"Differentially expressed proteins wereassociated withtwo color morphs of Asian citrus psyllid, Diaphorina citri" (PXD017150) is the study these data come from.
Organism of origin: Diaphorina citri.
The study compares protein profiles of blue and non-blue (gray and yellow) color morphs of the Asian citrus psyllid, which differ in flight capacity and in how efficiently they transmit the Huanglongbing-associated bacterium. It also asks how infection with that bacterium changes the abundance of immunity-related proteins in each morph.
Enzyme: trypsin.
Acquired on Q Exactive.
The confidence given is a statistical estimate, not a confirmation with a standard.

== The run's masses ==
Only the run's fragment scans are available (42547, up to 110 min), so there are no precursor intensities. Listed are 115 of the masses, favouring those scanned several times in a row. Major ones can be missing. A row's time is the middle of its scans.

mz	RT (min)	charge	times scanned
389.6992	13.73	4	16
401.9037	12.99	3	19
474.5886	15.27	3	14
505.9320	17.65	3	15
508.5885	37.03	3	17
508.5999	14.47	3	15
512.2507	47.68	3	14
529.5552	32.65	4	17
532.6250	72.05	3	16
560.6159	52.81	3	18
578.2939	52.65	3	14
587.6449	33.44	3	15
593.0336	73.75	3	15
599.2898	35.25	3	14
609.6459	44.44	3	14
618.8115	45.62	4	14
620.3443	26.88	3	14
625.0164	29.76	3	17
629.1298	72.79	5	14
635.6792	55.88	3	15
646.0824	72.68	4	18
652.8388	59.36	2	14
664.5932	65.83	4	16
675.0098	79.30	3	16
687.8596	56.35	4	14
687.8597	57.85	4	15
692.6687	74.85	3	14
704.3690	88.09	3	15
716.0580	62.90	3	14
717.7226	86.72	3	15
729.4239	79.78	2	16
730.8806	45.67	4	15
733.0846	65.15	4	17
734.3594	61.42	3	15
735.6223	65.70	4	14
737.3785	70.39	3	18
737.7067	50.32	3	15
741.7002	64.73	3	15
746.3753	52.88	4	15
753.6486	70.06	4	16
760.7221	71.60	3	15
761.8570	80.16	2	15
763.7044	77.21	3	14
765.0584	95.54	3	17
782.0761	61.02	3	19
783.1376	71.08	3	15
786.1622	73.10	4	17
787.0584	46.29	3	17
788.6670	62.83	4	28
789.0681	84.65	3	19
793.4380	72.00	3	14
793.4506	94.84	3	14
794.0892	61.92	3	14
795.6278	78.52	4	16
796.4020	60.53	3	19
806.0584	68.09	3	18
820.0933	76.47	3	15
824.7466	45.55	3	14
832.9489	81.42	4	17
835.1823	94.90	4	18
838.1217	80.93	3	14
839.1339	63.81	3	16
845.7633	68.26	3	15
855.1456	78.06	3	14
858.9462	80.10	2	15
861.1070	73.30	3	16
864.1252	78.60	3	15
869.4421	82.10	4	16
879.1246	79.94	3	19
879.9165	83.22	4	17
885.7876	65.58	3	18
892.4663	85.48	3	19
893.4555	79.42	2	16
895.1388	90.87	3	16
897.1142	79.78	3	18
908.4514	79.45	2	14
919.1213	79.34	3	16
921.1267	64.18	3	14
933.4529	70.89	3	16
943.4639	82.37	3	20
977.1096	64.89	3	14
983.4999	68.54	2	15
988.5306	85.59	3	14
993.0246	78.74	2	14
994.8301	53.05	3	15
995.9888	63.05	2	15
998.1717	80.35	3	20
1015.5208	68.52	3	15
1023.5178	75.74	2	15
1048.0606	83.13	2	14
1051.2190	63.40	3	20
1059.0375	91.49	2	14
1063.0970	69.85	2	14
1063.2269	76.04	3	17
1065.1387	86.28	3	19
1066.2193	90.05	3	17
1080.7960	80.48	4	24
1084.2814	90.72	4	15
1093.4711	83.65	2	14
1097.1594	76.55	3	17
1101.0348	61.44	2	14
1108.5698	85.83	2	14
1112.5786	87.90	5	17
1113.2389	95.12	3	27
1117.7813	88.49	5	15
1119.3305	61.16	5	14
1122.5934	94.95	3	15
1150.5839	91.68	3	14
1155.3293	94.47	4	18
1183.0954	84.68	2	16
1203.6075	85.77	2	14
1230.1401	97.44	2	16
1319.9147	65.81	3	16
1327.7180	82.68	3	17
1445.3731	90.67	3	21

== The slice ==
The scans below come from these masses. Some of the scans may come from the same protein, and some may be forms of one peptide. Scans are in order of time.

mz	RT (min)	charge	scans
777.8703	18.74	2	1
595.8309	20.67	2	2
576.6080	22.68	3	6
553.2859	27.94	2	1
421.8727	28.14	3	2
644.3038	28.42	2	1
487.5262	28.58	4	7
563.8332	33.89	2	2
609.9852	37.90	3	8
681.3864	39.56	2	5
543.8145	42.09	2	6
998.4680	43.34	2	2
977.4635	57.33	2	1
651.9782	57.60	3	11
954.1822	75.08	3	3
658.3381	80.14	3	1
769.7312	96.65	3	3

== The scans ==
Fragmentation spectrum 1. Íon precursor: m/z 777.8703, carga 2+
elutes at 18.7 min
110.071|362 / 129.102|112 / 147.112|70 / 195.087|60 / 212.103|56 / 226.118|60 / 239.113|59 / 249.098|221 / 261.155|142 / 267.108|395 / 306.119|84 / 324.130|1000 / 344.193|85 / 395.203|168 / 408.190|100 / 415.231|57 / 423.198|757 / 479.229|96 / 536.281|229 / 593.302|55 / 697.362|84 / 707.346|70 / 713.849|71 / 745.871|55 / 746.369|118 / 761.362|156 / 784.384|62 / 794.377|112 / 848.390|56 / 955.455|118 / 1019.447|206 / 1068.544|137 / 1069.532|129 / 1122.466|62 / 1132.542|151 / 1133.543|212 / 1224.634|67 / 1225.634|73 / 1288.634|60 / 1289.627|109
Match: (+42.01)-SHGVLGNSPNAAM(+15.99)NK
Confidence: 99%
Source protein: glutamine synthetase (LOC103513816, A0A1S4EH34)
Identified fragments:
110.07,imm H
129.10,y1-H2O
147.11,y1
195.09,int HG
212.10,int PN
239.11,a2
249.10,b2-H2O
261.16,y2
267.11,b2
306.12,b3-H2O
324.13,b3
344.19,y3-CH4SO
395.20,a4
408.19,y3
415.23,y4-CH4SO
423.20,b4
479.23,y4
536.28,b5
593.30,b6
697.36,y7-CH4SO
707.35,b7
745.87,precursor-CH4SO++
761.36,y7
794.38,b8
848.39,y8
955.46,y10-CH4SO
1019.45,y10
1068.54,y11-CH4SO
1132.54,y11
1133.54,y11 isotope
1224.63,y13-CH4SO
1225.63,y13-CH4SO isotope
1288.63,y13

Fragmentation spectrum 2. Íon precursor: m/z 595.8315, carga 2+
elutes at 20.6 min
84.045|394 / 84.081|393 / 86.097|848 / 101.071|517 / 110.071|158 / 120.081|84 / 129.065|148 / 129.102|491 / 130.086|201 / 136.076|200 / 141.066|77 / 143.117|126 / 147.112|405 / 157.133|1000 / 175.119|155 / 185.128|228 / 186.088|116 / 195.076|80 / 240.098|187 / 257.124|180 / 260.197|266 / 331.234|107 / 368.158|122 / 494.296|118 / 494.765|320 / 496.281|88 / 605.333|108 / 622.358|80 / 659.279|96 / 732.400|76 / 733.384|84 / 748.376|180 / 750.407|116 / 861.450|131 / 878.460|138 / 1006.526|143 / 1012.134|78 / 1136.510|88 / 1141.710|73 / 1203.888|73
Match: AIQQQQYALK
Confidence: 99%
Source protein: Uncharacterized protein LOC103509627 (LOC103509627, A0A3Q0IZ51)
Identified fragments:
84.05,imm Q-NH3
84.08,imm K-NH3
86.10,imm L/I
101.07,imm Q
129.10,y1-H2O
130.09,y1-NH3
136.08,imm Y
147.11,y1
157.13,a2
185.13,b2
257.12,int QQ
260.20,y2
331.23,y3
494.30,y4
605.33,y5-NH3
622.36,y5
733.38,y6-NH3
750.41,y6
861.45,y7-NH3
878.46,y7
1006.53,y8

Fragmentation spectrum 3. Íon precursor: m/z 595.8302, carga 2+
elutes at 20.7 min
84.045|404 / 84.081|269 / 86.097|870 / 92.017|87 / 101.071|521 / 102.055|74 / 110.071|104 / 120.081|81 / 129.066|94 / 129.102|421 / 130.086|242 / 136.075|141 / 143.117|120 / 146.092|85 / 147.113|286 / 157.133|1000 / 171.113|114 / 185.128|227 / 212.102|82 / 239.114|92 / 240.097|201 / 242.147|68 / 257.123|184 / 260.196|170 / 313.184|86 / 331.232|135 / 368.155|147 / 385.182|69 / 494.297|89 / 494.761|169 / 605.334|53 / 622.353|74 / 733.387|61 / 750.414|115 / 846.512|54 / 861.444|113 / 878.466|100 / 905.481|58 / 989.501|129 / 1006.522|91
The same precursor as scan 2 and at about the same time. Recurring here: that scan's y1, y2, y3, y4, y5, y6, y7 and y8.
Match: AIQQQQYALK
Confidence: 99%
Source protein: Uncharacterized protein LOC103509627 (LOC103509627, A0A3Q0IZ51)
Identified fragments:
84.05,imm Q-NH3
84.08,imm K-NH3
86.10,imm L/I
101.07,imm Q
129.10,y1-H2O
130.09,y1-NH3
136.08,imm Y
147.11,y1
157.13,a2
185.13,b2
242.15,int IQ
257.12,int QQ
260.20,y2
313.18,b3
331.23,y3
385.18,int QQQ
494.30,y4
605.33,y5-NH3
622.35,y5
733.39,y6-NH3
750.41,y6
861.44,y7-NH3
878.47,y7
989.50,y8-NH3
1006.52,y8

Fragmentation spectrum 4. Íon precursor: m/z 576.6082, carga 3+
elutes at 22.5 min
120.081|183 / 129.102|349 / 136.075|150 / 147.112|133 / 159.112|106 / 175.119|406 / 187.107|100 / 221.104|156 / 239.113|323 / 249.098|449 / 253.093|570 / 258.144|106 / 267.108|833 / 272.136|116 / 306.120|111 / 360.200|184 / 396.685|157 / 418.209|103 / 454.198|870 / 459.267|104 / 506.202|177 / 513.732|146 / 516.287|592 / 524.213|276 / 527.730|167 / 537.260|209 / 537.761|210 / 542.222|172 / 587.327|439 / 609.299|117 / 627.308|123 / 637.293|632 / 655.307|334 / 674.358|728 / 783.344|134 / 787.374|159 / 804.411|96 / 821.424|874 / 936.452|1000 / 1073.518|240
Match: HETSSIHDFSAGVANR
Confidence: 99%
Source protein: glutamine synthetase (LOC103513816, A0A1S4EH34)
Identified fragments:
120.08,imm F
175.12,y1
239.11,a2
249.10,b2-H2O
253.09,int HD
267.11,b2
272.14,y2-NH3
360.20,y3
396.69,b7++
454.20,b8++
459.27,y4
516.29,y5
524.21,b5-H2O
527.73,b9++
537.26,y10++
537.76,y10++ isotope
542.22,b5
587.33,y6
627.31,a6
637.29,b6-H2O
655.31,b6
674.36,y7
787.37,y15-NH3++
821.42,y8
936.45,y9
1073.52,y10

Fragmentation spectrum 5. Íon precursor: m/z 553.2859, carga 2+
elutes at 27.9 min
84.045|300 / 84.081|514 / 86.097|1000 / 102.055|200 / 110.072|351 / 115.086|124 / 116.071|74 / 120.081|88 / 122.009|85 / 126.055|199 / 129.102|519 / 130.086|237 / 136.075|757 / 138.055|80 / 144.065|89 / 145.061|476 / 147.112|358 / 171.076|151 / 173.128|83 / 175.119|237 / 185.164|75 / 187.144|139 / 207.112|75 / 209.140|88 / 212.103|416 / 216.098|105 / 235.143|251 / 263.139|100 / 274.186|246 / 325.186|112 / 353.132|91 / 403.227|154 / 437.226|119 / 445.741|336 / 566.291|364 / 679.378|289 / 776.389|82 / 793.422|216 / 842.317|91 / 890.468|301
Match: SGAPNIYEVR
Confidence: 99%
Source protein: Protein NipSnap (LOC103514008, A0A1S3DAT3)
Identified fragments:
84.05,imm E-H2O
86.10,imm L/I
102.06,imm E
136.08,imm Y
145.06,b2
175.12,y1
212.10,int PN
216.10,b3
274.19,y2
325.19,int PNI
403.23,y3
437.23,y7-NH3++
445.74,y7++
566.29,y4
679.38,y5
776.39,y6-NH3
793.42,y6
890.47,y7

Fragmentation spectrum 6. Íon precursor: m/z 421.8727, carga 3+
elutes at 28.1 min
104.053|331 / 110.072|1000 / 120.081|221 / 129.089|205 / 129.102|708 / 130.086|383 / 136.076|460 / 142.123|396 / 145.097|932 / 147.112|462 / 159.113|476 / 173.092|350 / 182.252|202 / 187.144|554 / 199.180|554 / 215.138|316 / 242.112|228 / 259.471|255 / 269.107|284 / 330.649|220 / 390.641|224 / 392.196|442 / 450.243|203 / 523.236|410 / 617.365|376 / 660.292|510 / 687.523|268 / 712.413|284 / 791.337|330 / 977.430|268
Match: unidentified
Part of the spectrum fits: ITASVMHMGGMK (3+), giving y1 147.11, b2 215.14, y4 392.20, y5 523.24, y6 660.29, y7 791.34, y9 977.43

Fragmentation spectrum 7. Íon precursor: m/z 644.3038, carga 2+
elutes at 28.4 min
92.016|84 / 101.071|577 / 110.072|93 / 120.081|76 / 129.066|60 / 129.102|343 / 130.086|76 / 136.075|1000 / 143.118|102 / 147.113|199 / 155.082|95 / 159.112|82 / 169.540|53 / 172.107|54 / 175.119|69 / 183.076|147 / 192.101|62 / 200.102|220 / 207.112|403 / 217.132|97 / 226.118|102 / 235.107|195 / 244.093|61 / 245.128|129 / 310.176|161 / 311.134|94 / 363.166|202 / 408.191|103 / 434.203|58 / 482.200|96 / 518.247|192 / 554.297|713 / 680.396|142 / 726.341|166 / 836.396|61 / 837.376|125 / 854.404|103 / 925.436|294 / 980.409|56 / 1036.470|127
Match: YAQAQGDPFYK
Confidence: 99%
Source protein: Uncharacterized protein LOC103518002 (LOC103518002, A0A1S3DGN0)
Identified fragments:
101.07,imm Q
120.08,imm F
129.10,y1-H2O
130.09,y1-NH3
136.08,imm Y
147.11,y1
172.11,int AQ-CO
200.10,int AQ
207.11,a2
217.13,int PF-CO
235.11,b2
245.13,int PF
310.18,y2
363.17,b3
408.19,int PFY
434.20,b4
518.25,y9-H2O++
554.30,y4
726.34,y6
836.40,y7-H2O
837.38,y7-NH3
854.40,y7
925.44,y8
1036.47,y9-NH3

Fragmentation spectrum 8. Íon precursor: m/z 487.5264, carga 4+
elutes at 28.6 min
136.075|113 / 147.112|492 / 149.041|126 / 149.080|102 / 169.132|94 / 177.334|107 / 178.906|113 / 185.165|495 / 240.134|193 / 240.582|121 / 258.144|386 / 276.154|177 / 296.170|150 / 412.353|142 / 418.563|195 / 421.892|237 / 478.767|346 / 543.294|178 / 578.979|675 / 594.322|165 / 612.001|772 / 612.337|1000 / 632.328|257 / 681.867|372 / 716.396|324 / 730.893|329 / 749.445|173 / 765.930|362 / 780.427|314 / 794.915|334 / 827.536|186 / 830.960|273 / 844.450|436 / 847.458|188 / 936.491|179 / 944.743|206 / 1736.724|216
Match: no peptide assigned

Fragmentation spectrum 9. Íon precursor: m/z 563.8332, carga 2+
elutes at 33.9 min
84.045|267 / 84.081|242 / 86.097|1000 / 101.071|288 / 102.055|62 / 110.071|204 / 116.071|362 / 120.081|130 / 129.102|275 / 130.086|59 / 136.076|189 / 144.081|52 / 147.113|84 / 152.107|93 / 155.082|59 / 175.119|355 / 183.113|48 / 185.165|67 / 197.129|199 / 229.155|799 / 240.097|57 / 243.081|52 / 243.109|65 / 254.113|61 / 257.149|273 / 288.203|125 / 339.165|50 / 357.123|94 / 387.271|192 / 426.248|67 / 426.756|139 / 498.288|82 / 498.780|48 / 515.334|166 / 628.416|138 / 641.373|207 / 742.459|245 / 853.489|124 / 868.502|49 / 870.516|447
Match: LADIAQQLVR
Confidence: 45%
Competing matches: something else (confidence 55%)
Source protein: NGFI-A-binding protein homolog (LOC103524496, A0A3Q0IMZ6), if the peptide is right
Identified fragments:
84.05,imm Q-NH3
86.10,imm L/I
101.07,imm Q
175.12,y1
387.27,y3
498.29,y9-H2O++
498.78,y9-NH3++
515.33,y4
853.49,b8

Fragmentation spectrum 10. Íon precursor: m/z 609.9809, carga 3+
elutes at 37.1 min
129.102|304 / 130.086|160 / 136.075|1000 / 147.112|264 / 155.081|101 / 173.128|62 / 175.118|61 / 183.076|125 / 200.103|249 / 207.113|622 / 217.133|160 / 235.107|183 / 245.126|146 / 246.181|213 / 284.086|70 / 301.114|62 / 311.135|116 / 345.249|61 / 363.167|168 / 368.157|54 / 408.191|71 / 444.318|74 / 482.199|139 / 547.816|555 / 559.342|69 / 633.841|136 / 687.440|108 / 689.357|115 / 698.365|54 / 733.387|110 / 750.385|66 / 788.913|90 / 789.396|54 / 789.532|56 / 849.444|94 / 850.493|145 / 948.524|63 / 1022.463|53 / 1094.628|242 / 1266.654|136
Compared with scan 7, this peptide measures about 540.33 Da heavier. Shared peaks include scan 7's b2, b3 and y1. Shifted by that mass: scan 7's y2 to 850.49 (y7 here), y4 to 1094.63 (y9 here).
Match: YAQAQGDPFYKDVVVK
Confidence: 99%
Source protein: Uncharacterized protein LOC103518002 (LOC103518002, A0A1S3DGN0)
Identified fragments:
129.10,y1-H2O
130.09,y1-NH3
136.08,imm Y
147.11,y1
173.13,y3++
200.10,int AQ
207.11,a2
217.13,int PF-CO
235.11,b2
245.13,int PF
246.18,y2
301.11,int QGD
345.25,y3
363.17,b3
408.19,int PFY
444.32,y4
547.82,y9++
559.34,y5
633.84,y11++
687.44,y6
689.36,y12-NH3++
733.39,y13++
750.39,int PFYKDV
788.91,y14-NH3++
850.49,y7
1094.63,y9

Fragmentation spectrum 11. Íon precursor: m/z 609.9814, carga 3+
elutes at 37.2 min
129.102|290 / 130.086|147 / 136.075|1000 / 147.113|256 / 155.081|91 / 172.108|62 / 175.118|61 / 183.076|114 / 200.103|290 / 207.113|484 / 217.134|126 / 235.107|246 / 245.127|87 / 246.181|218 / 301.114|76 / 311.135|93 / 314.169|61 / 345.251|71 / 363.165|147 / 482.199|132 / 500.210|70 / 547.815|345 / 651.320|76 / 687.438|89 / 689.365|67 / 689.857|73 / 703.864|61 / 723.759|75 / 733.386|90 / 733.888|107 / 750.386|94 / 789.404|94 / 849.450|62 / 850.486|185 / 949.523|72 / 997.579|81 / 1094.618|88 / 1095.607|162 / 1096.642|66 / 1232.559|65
Same precursor as scan 10 and at about the same time. The peaks in common include scan 10's b3, y1, y2, y3, y6, y9, y9++ and y13++.
Match: YAQAQGDPFYKDVVVK
Confidence: 99%
Source protein: Uncharacterized protein LOC103518002 (LOC103518002, A0A1S3DGN0)
Identified fragments:
129.10,y1-H2O
130.09,y1-NH3
136.08,imm Y
147.11,y1
172.11,int AQ-CO
200.10,int AQ
207.11,a2
217.13,int PF-CO
235.11,b2
245.13,int PF
246.18,y2
301.11,int QGD
314.17,int DVV
345.25,y3
363.17,b3
547.82,y9++
687.44,y6
733.39,y13++
733.89,y13++ isotope
997.58,y8
1094.62,y9

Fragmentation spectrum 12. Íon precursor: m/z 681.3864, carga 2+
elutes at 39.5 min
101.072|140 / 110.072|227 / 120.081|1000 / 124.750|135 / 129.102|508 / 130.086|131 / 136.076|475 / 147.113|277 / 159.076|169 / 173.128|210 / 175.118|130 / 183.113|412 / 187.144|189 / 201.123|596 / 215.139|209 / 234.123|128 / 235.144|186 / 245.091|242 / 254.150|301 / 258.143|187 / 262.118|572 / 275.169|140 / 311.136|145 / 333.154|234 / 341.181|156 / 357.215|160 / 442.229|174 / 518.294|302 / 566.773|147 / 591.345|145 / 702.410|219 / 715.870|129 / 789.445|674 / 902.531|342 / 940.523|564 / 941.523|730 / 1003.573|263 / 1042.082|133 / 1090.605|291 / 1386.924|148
Match: LSASTLSAITAAQK
Confidence: 99%
Source protein: Electron transfer flavoprotein subunit alpha, mitochondrial-like (LOC108252499, A0A1S4ECV3)
Identified fragments:
101.07,imm Q
129.10,y1-H2O
130.09,y1-NH3
147.11,y1
159.08,int SA
173.13,a2
183.11,b2-H2O
187.14,int TL-CO
201.12,b2
215.14,int TL
254.15,b3-H2O
258.14,y2-NH3
275.17,y2
341.18,b4-H2O
357.22,int AITA
442.23,b5-H2O
518.29,y5
702.41,y7
789.45,y8
902.53,y9
1003.57,y10
1090.61,y11

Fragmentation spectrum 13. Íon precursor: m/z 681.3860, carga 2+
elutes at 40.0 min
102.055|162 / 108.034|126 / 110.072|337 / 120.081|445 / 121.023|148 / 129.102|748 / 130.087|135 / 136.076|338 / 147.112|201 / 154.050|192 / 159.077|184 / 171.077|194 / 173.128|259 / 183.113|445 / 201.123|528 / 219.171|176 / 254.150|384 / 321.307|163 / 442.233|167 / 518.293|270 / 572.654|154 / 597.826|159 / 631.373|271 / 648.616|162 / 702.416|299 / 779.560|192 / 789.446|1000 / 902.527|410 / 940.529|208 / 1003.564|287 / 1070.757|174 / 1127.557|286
The same precursor as scan 12. Recurring here: scan 12's b2, y1, y5, y7, y8, y9 and y10.
Match: LSASTLSAITAAQK
Confidence: 99%
Source protein: Electron transfer flavoprotein subunit alpha, mitochondrial-like (LOC108252499, A0A1S4ECV3)
Identified fragments:
129.10,y1-H2O
130.09,y1-NH3
147.11,y1
159.08,int SA
173.13,a2
183.11,b2-H2O
201.12,b2
254.15,b3-H2O
442.23,b5-H2O
518.29,y5
631.37,y6
702.42,y7
789.45,y8
902.53,y9
1003.56,y10

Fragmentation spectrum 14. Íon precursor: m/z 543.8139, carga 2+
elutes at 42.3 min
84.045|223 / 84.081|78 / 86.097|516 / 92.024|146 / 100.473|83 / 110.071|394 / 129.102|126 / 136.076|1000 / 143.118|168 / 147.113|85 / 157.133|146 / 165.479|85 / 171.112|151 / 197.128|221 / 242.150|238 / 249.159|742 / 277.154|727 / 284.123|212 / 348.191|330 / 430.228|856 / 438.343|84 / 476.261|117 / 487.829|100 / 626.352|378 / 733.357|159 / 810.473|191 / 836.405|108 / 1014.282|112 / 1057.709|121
Match: YLALPVPADK
Confidence: 99%
Source protein: glutamine synthetase (LOC103513816, A0A1S4EH34)
Identified fragments:
84.08,imm K-NH3
86.10,imm L/I
129.10,y1-H2O
136.08,imm Y
147.11,y1
197.13,int PV
249.16,a2
277.15,b2
284.12,int PAD
348.19,b3
430.23,y4
626.35,y6
810.47,y8

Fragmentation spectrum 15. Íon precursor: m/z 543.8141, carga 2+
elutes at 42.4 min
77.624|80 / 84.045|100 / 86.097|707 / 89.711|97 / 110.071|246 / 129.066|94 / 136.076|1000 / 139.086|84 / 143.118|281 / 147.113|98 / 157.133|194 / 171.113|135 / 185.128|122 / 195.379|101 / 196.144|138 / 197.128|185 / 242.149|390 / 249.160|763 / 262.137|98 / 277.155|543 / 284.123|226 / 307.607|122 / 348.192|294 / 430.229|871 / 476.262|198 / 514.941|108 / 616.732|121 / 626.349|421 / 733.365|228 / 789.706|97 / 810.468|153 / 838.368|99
Same precursor as scan 14 and at about the same time. Shared peaks include scan 14's b2, b3, y1, y4, y6 and y8.
Match: YLALPVPADK
Confidence: 99%
Source protein: glutamine synthetase (LOC103513816, A0A1S4EH34)
Identified fragments:
86.10,imm L/I
136.08,imm Y
147.11,y1
157.13,int LA-CO
185.13,int LA
197.13,int PV
249.16,a2
262.14,y2
277.16,b2
284.12,int PAD
348.19,b3
430.23,y4
626.35,y6
810.47,y8

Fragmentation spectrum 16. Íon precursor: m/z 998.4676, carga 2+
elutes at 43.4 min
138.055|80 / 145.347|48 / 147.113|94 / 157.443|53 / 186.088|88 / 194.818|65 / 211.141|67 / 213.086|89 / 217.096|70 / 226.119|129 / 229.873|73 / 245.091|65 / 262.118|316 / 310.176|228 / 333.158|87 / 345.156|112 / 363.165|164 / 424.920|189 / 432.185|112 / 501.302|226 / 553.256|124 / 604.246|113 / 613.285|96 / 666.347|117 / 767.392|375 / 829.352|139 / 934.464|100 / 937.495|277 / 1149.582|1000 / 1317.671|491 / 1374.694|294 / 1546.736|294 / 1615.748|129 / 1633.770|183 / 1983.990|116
Match: no confident match

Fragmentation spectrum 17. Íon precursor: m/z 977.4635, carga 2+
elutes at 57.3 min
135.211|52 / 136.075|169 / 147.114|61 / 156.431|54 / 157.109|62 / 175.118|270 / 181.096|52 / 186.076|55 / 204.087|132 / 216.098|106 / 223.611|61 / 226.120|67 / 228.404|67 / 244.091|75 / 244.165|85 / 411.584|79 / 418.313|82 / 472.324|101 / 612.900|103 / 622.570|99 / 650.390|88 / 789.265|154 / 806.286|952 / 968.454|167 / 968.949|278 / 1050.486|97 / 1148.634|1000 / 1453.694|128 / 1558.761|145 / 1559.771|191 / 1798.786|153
Match: RPSSNC(+45.99)DPYSVTEALIR
Confidence: 60%
Competing matches: something else (confidence 40%)
Source protein: glutamine synthetase (LOC103513816, A0A1S4EH34), if the peptide is right
Identified fragments:
136.08,imm Y
157.11,y1-H2O
175.12,y1
472.32,y4
789.27,b7-NH3
806.29,b7
968.45,precursor-H2O++
968.95,precursor-NH3++
1148.63,y10

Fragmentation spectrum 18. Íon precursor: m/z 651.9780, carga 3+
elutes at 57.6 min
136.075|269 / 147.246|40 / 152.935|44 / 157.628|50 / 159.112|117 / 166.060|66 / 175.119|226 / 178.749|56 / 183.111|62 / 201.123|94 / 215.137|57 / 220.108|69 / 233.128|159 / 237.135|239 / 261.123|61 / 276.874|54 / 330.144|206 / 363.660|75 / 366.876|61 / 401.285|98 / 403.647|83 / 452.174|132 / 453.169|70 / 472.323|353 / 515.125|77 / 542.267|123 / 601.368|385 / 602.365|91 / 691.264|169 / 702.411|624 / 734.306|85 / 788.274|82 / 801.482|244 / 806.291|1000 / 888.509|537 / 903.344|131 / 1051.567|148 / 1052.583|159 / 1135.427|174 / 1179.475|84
Match: RPSSNC(+45.99)DPYSVTEALIR
Confidence: 99%
Source protein: glutamine synthetase (LOC103513816, A0A1S4EH34)
Identified fragments:
136.08,imm Y
175.12,y1
183.11,int VT-H2O
201.12,int VT
233.13,int PY-CO
237.14,b2-NH3
261.12,int PY
401.29,y3
403.65,b7++
452.17,b8++
472.32,y4
542.27,b5
601.37,y5
691.26,b6
702.41,y6
788.27,b7-H2O
801.48,y7
806.29,b7
888.51,y8
903.34,b8
1051.57,y9
1135.43,b10-H2O

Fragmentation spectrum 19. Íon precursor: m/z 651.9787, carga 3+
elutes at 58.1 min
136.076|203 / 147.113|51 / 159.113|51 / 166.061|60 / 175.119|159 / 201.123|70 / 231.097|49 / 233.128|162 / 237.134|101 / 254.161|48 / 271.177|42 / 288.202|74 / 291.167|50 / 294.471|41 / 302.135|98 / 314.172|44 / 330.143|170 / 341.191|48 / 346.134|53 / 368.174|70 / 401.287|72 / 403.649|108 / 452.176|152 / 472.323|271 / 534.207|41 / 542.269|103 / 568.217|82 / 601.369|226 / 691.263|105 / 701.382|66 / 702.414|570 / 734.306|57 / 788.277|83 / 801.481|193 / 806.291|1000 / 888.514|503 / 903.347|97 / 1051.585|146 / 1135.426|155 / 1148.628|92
Same precursor as scan 18. Recurring here: scan 18's y1, y3, y4, y5, y6, y7, y8 and y9.
Match: RPSSNC(+45.99)DPYSVTEALIR
Confidence: 99%
Source protein: glutamine synthetase (LOC103513816, A0A1S4EH34)
Identified fragments:
136.08,imm Y
175.12,y1
201.12,int VT
231.10,int TE
237.13,b2-NH3
254.16,b2
271.18,y2-NH3
288.20,y2
302.14,int TEA
314.17,int EAL
341.19,b3
346.13,b6++
401.29,y3
403.65,b7++
452.18,b8++
472.32,y4
542.27,b5
568.22,b10-H2O++
601.37,y5
691.26,b6
702.41,y6
788.28,b7-H2O
801.48,y7
806.29,b7
888.51,y8
903.35,b8
1051.59,y9
1135.43,b10-H2O
1148.63,y10

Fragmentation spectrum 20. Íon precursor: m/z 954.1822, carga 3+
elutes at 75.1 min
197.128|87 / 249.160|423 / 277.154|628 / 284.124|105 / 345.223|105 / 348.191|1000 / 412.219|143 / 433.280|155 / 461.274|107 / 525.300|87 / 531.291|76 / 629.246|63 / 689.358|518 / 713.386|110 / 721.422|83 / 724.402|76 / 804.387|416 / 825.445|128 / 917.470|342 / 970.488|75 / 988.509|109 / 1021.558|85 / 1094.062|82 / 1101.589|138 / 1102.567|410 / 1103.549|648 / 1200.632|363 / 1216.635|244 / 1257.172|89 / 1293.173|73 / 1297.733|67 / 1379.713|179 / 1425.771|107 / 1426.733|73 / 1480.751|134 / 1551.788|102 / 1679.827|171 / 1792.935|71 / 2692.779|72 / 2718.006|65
Match: YLALPVPADKIQATYIWIDGTGEGIR
Confidence: 99%
Source protein: glutamine synthetase (LOC103513816, A0A1S4EH34)
Identified fragments:
197.13,int PV
249.16,a2
277.15,b2
284.12,int PAD
345.22,y3
348.19,b3
412.22,int PADK
433.28,a4
461.27,b4
525.30,int PADKI
531.29,y5
689.36,y7
804.39,y8
917.47,y9
1094.06,y20-NH3++
1102.57,y20++
1103.55,y10
1200.63,y22++
1216.64,y11
1257.17,y23++
1379.71,y12
1480.75,y13
1551.79,y14
1679.83,y15
1792.94,y16

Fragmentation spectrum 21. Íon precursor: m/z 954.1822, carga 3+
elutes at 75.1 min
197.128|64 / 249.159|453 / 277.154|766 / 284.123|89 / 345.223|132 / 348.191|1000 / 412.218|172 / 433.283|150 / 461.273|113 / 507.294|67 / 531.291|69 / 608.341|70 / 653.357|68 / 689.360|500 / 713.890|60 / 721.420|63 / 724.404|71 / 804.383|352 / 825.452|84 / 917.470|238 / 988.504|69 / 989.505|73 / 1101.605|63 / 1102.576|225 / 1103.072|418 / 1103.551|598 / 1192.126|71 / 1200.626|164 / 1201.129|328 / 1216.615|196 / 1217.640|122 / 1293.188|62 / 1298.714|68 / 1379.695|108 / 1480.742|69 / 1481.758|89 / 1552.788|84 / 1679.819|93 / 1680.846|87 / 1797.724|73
Same precursor as scan 20 and at about the same time. Shared peaks include scan 20's y9, y10, y11, y12, y13, y15, y20++ and y22++.
Match: YLALPVPADKIQATYIWIDGTGEGIR
Confidence: 99%
Source protein: glutamine synthetase (LOC103513816, A0A1S4EH34)
Identified fragments:
197.13,int PV
249.16,a2
277.15,b2
284.12,int PAD
345.22,y3
348.19,b3
412.22,int PADK
433.28,a4
461.27,b4
531.29,y5
608.34,int PVPADK
653.36,int PADKIQ
689.36,y7
804.38,y8
917.47,y9
1102.58,y20++
1103.07,y20++ isotope
1103.55,y10
1192.13,y22-NH3++
1200.63,y22++
1201.13,y22++ isotope
1216.62,y11
1379.70,y12
1480.74,y13
1481.76,y13 isotope
1679.82,y15

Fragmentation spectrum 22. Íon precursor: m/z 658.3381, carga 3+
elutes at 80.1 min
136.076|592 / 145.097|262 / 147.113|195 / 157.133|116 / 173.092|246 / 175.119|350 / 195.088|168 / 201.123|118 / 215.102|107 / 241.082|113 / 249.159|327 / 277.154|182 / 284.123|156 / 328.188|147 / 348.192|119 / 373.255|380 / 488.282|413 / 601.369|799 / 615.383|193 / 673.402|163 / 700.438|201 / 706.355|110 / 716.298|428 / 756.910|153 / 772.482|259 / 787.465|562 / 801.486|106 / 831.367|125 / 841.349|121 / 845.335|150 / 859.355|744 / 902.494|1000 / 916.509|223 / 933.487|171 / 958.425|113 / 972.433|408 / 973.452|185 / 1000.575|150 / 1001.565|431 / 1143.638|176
Match: no peptide assigned

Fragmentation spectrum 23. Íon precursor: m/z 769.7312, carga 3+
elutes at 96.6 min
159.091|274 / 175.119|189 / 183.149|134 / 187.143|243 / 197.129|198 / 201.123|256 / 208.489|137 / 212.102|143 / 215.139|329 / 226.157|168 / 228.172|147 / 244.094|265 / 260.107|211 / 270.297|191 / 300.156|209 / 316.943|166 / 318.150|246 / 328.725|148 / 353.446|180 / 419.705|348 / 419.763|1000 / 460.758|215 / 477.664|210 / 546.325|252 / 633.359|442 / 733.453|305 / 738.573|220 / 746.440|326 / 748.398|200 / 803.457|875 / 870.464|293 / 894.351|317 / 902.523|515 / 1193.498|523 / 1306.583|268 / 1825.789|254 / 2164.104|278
Match: not identified

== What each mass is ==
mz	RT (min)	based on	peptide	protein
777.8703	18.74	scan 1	(+42.01)-SHGVLGNSPNAAM(+15.99)NK	glutamine synthetase (A0A1S4EH34)
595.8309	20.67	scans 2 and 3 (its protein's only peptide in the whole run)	AIQQQQYALK	Uncharacterized protein LOC103509627 (A0A3Q0IZ51) (rests on one peptide)
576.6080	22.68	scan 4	HETSSIHDFSAGVANR	glutamine synthetase (A0A1S4EH34)
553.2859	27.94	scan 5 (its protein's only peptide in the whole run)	SGAPNIYEVR	Protein NipSnap (A0A1S3DAT3) (rests on one peptide)
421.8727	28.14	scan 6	unlabelled	-
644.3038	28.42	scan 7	YAQAQGDPFYK	Uncharacterized protein LOC103518002 (A0A1S3DGN0)
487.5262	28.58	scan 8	unlabelled	-
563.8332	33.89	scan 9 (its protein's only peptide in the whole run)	LADIAQQLVR (only a guess)	NGFI-A-binding protein homolog (A0A3Q0IMZ6), if the peptide is right (rests on one peptide)
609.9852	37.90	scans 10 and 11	YAQAQGDPFYKDVVVK	Uncharacterized protein LOC103518002 (A0A1S3DGN0)
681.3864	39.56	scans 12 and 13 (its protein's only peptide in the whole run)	LSASTLSAITAAQK	Electron transfer flavoprotein subunit alpha, mitochondrial-like (A0A1S4ECV3) (rests on one peptide)
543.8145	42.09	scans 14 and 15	YLALPVPADK	glutamine synthetase (A0A1S4EH34)
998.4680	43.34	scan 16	unlabelled	-
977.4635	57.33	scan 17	RPSSNC(+45.99)DPYSVTEALIR (uncertain)	glutamine synthetase (A0A1S4EH34), if the peptide is right
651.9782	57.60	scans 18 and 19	RPSSNC(+45.99)DPYSVTEALIR	glutamine synthetase (A0A1S4EH34)
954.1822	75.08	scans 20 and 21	YLALPVPADKIQATYIWIDGTGEGIR	glutamine synthetase (A0A1S4EH34)
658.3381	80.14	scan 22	unlabelled	-
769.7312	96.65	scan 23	unlabelled	-

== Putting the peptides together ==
- Scans 1, 4, 14, 15, 18, 19, 20 and 21: 5 peptides of glutamine synthetase (LOC103513816, A0A1S4EH34). These scans cover residues 2-16, 22-47, 121-136 and 158-174 of its 180 residues. Scan 17 may belong here too.
- Scans 7, 10 and 11: 2 peptides of Uncharacterized protein LOC103518002 (LOC103518002, A0A1S3DGN0). These scans cover residues 44-59 of its 177 residues.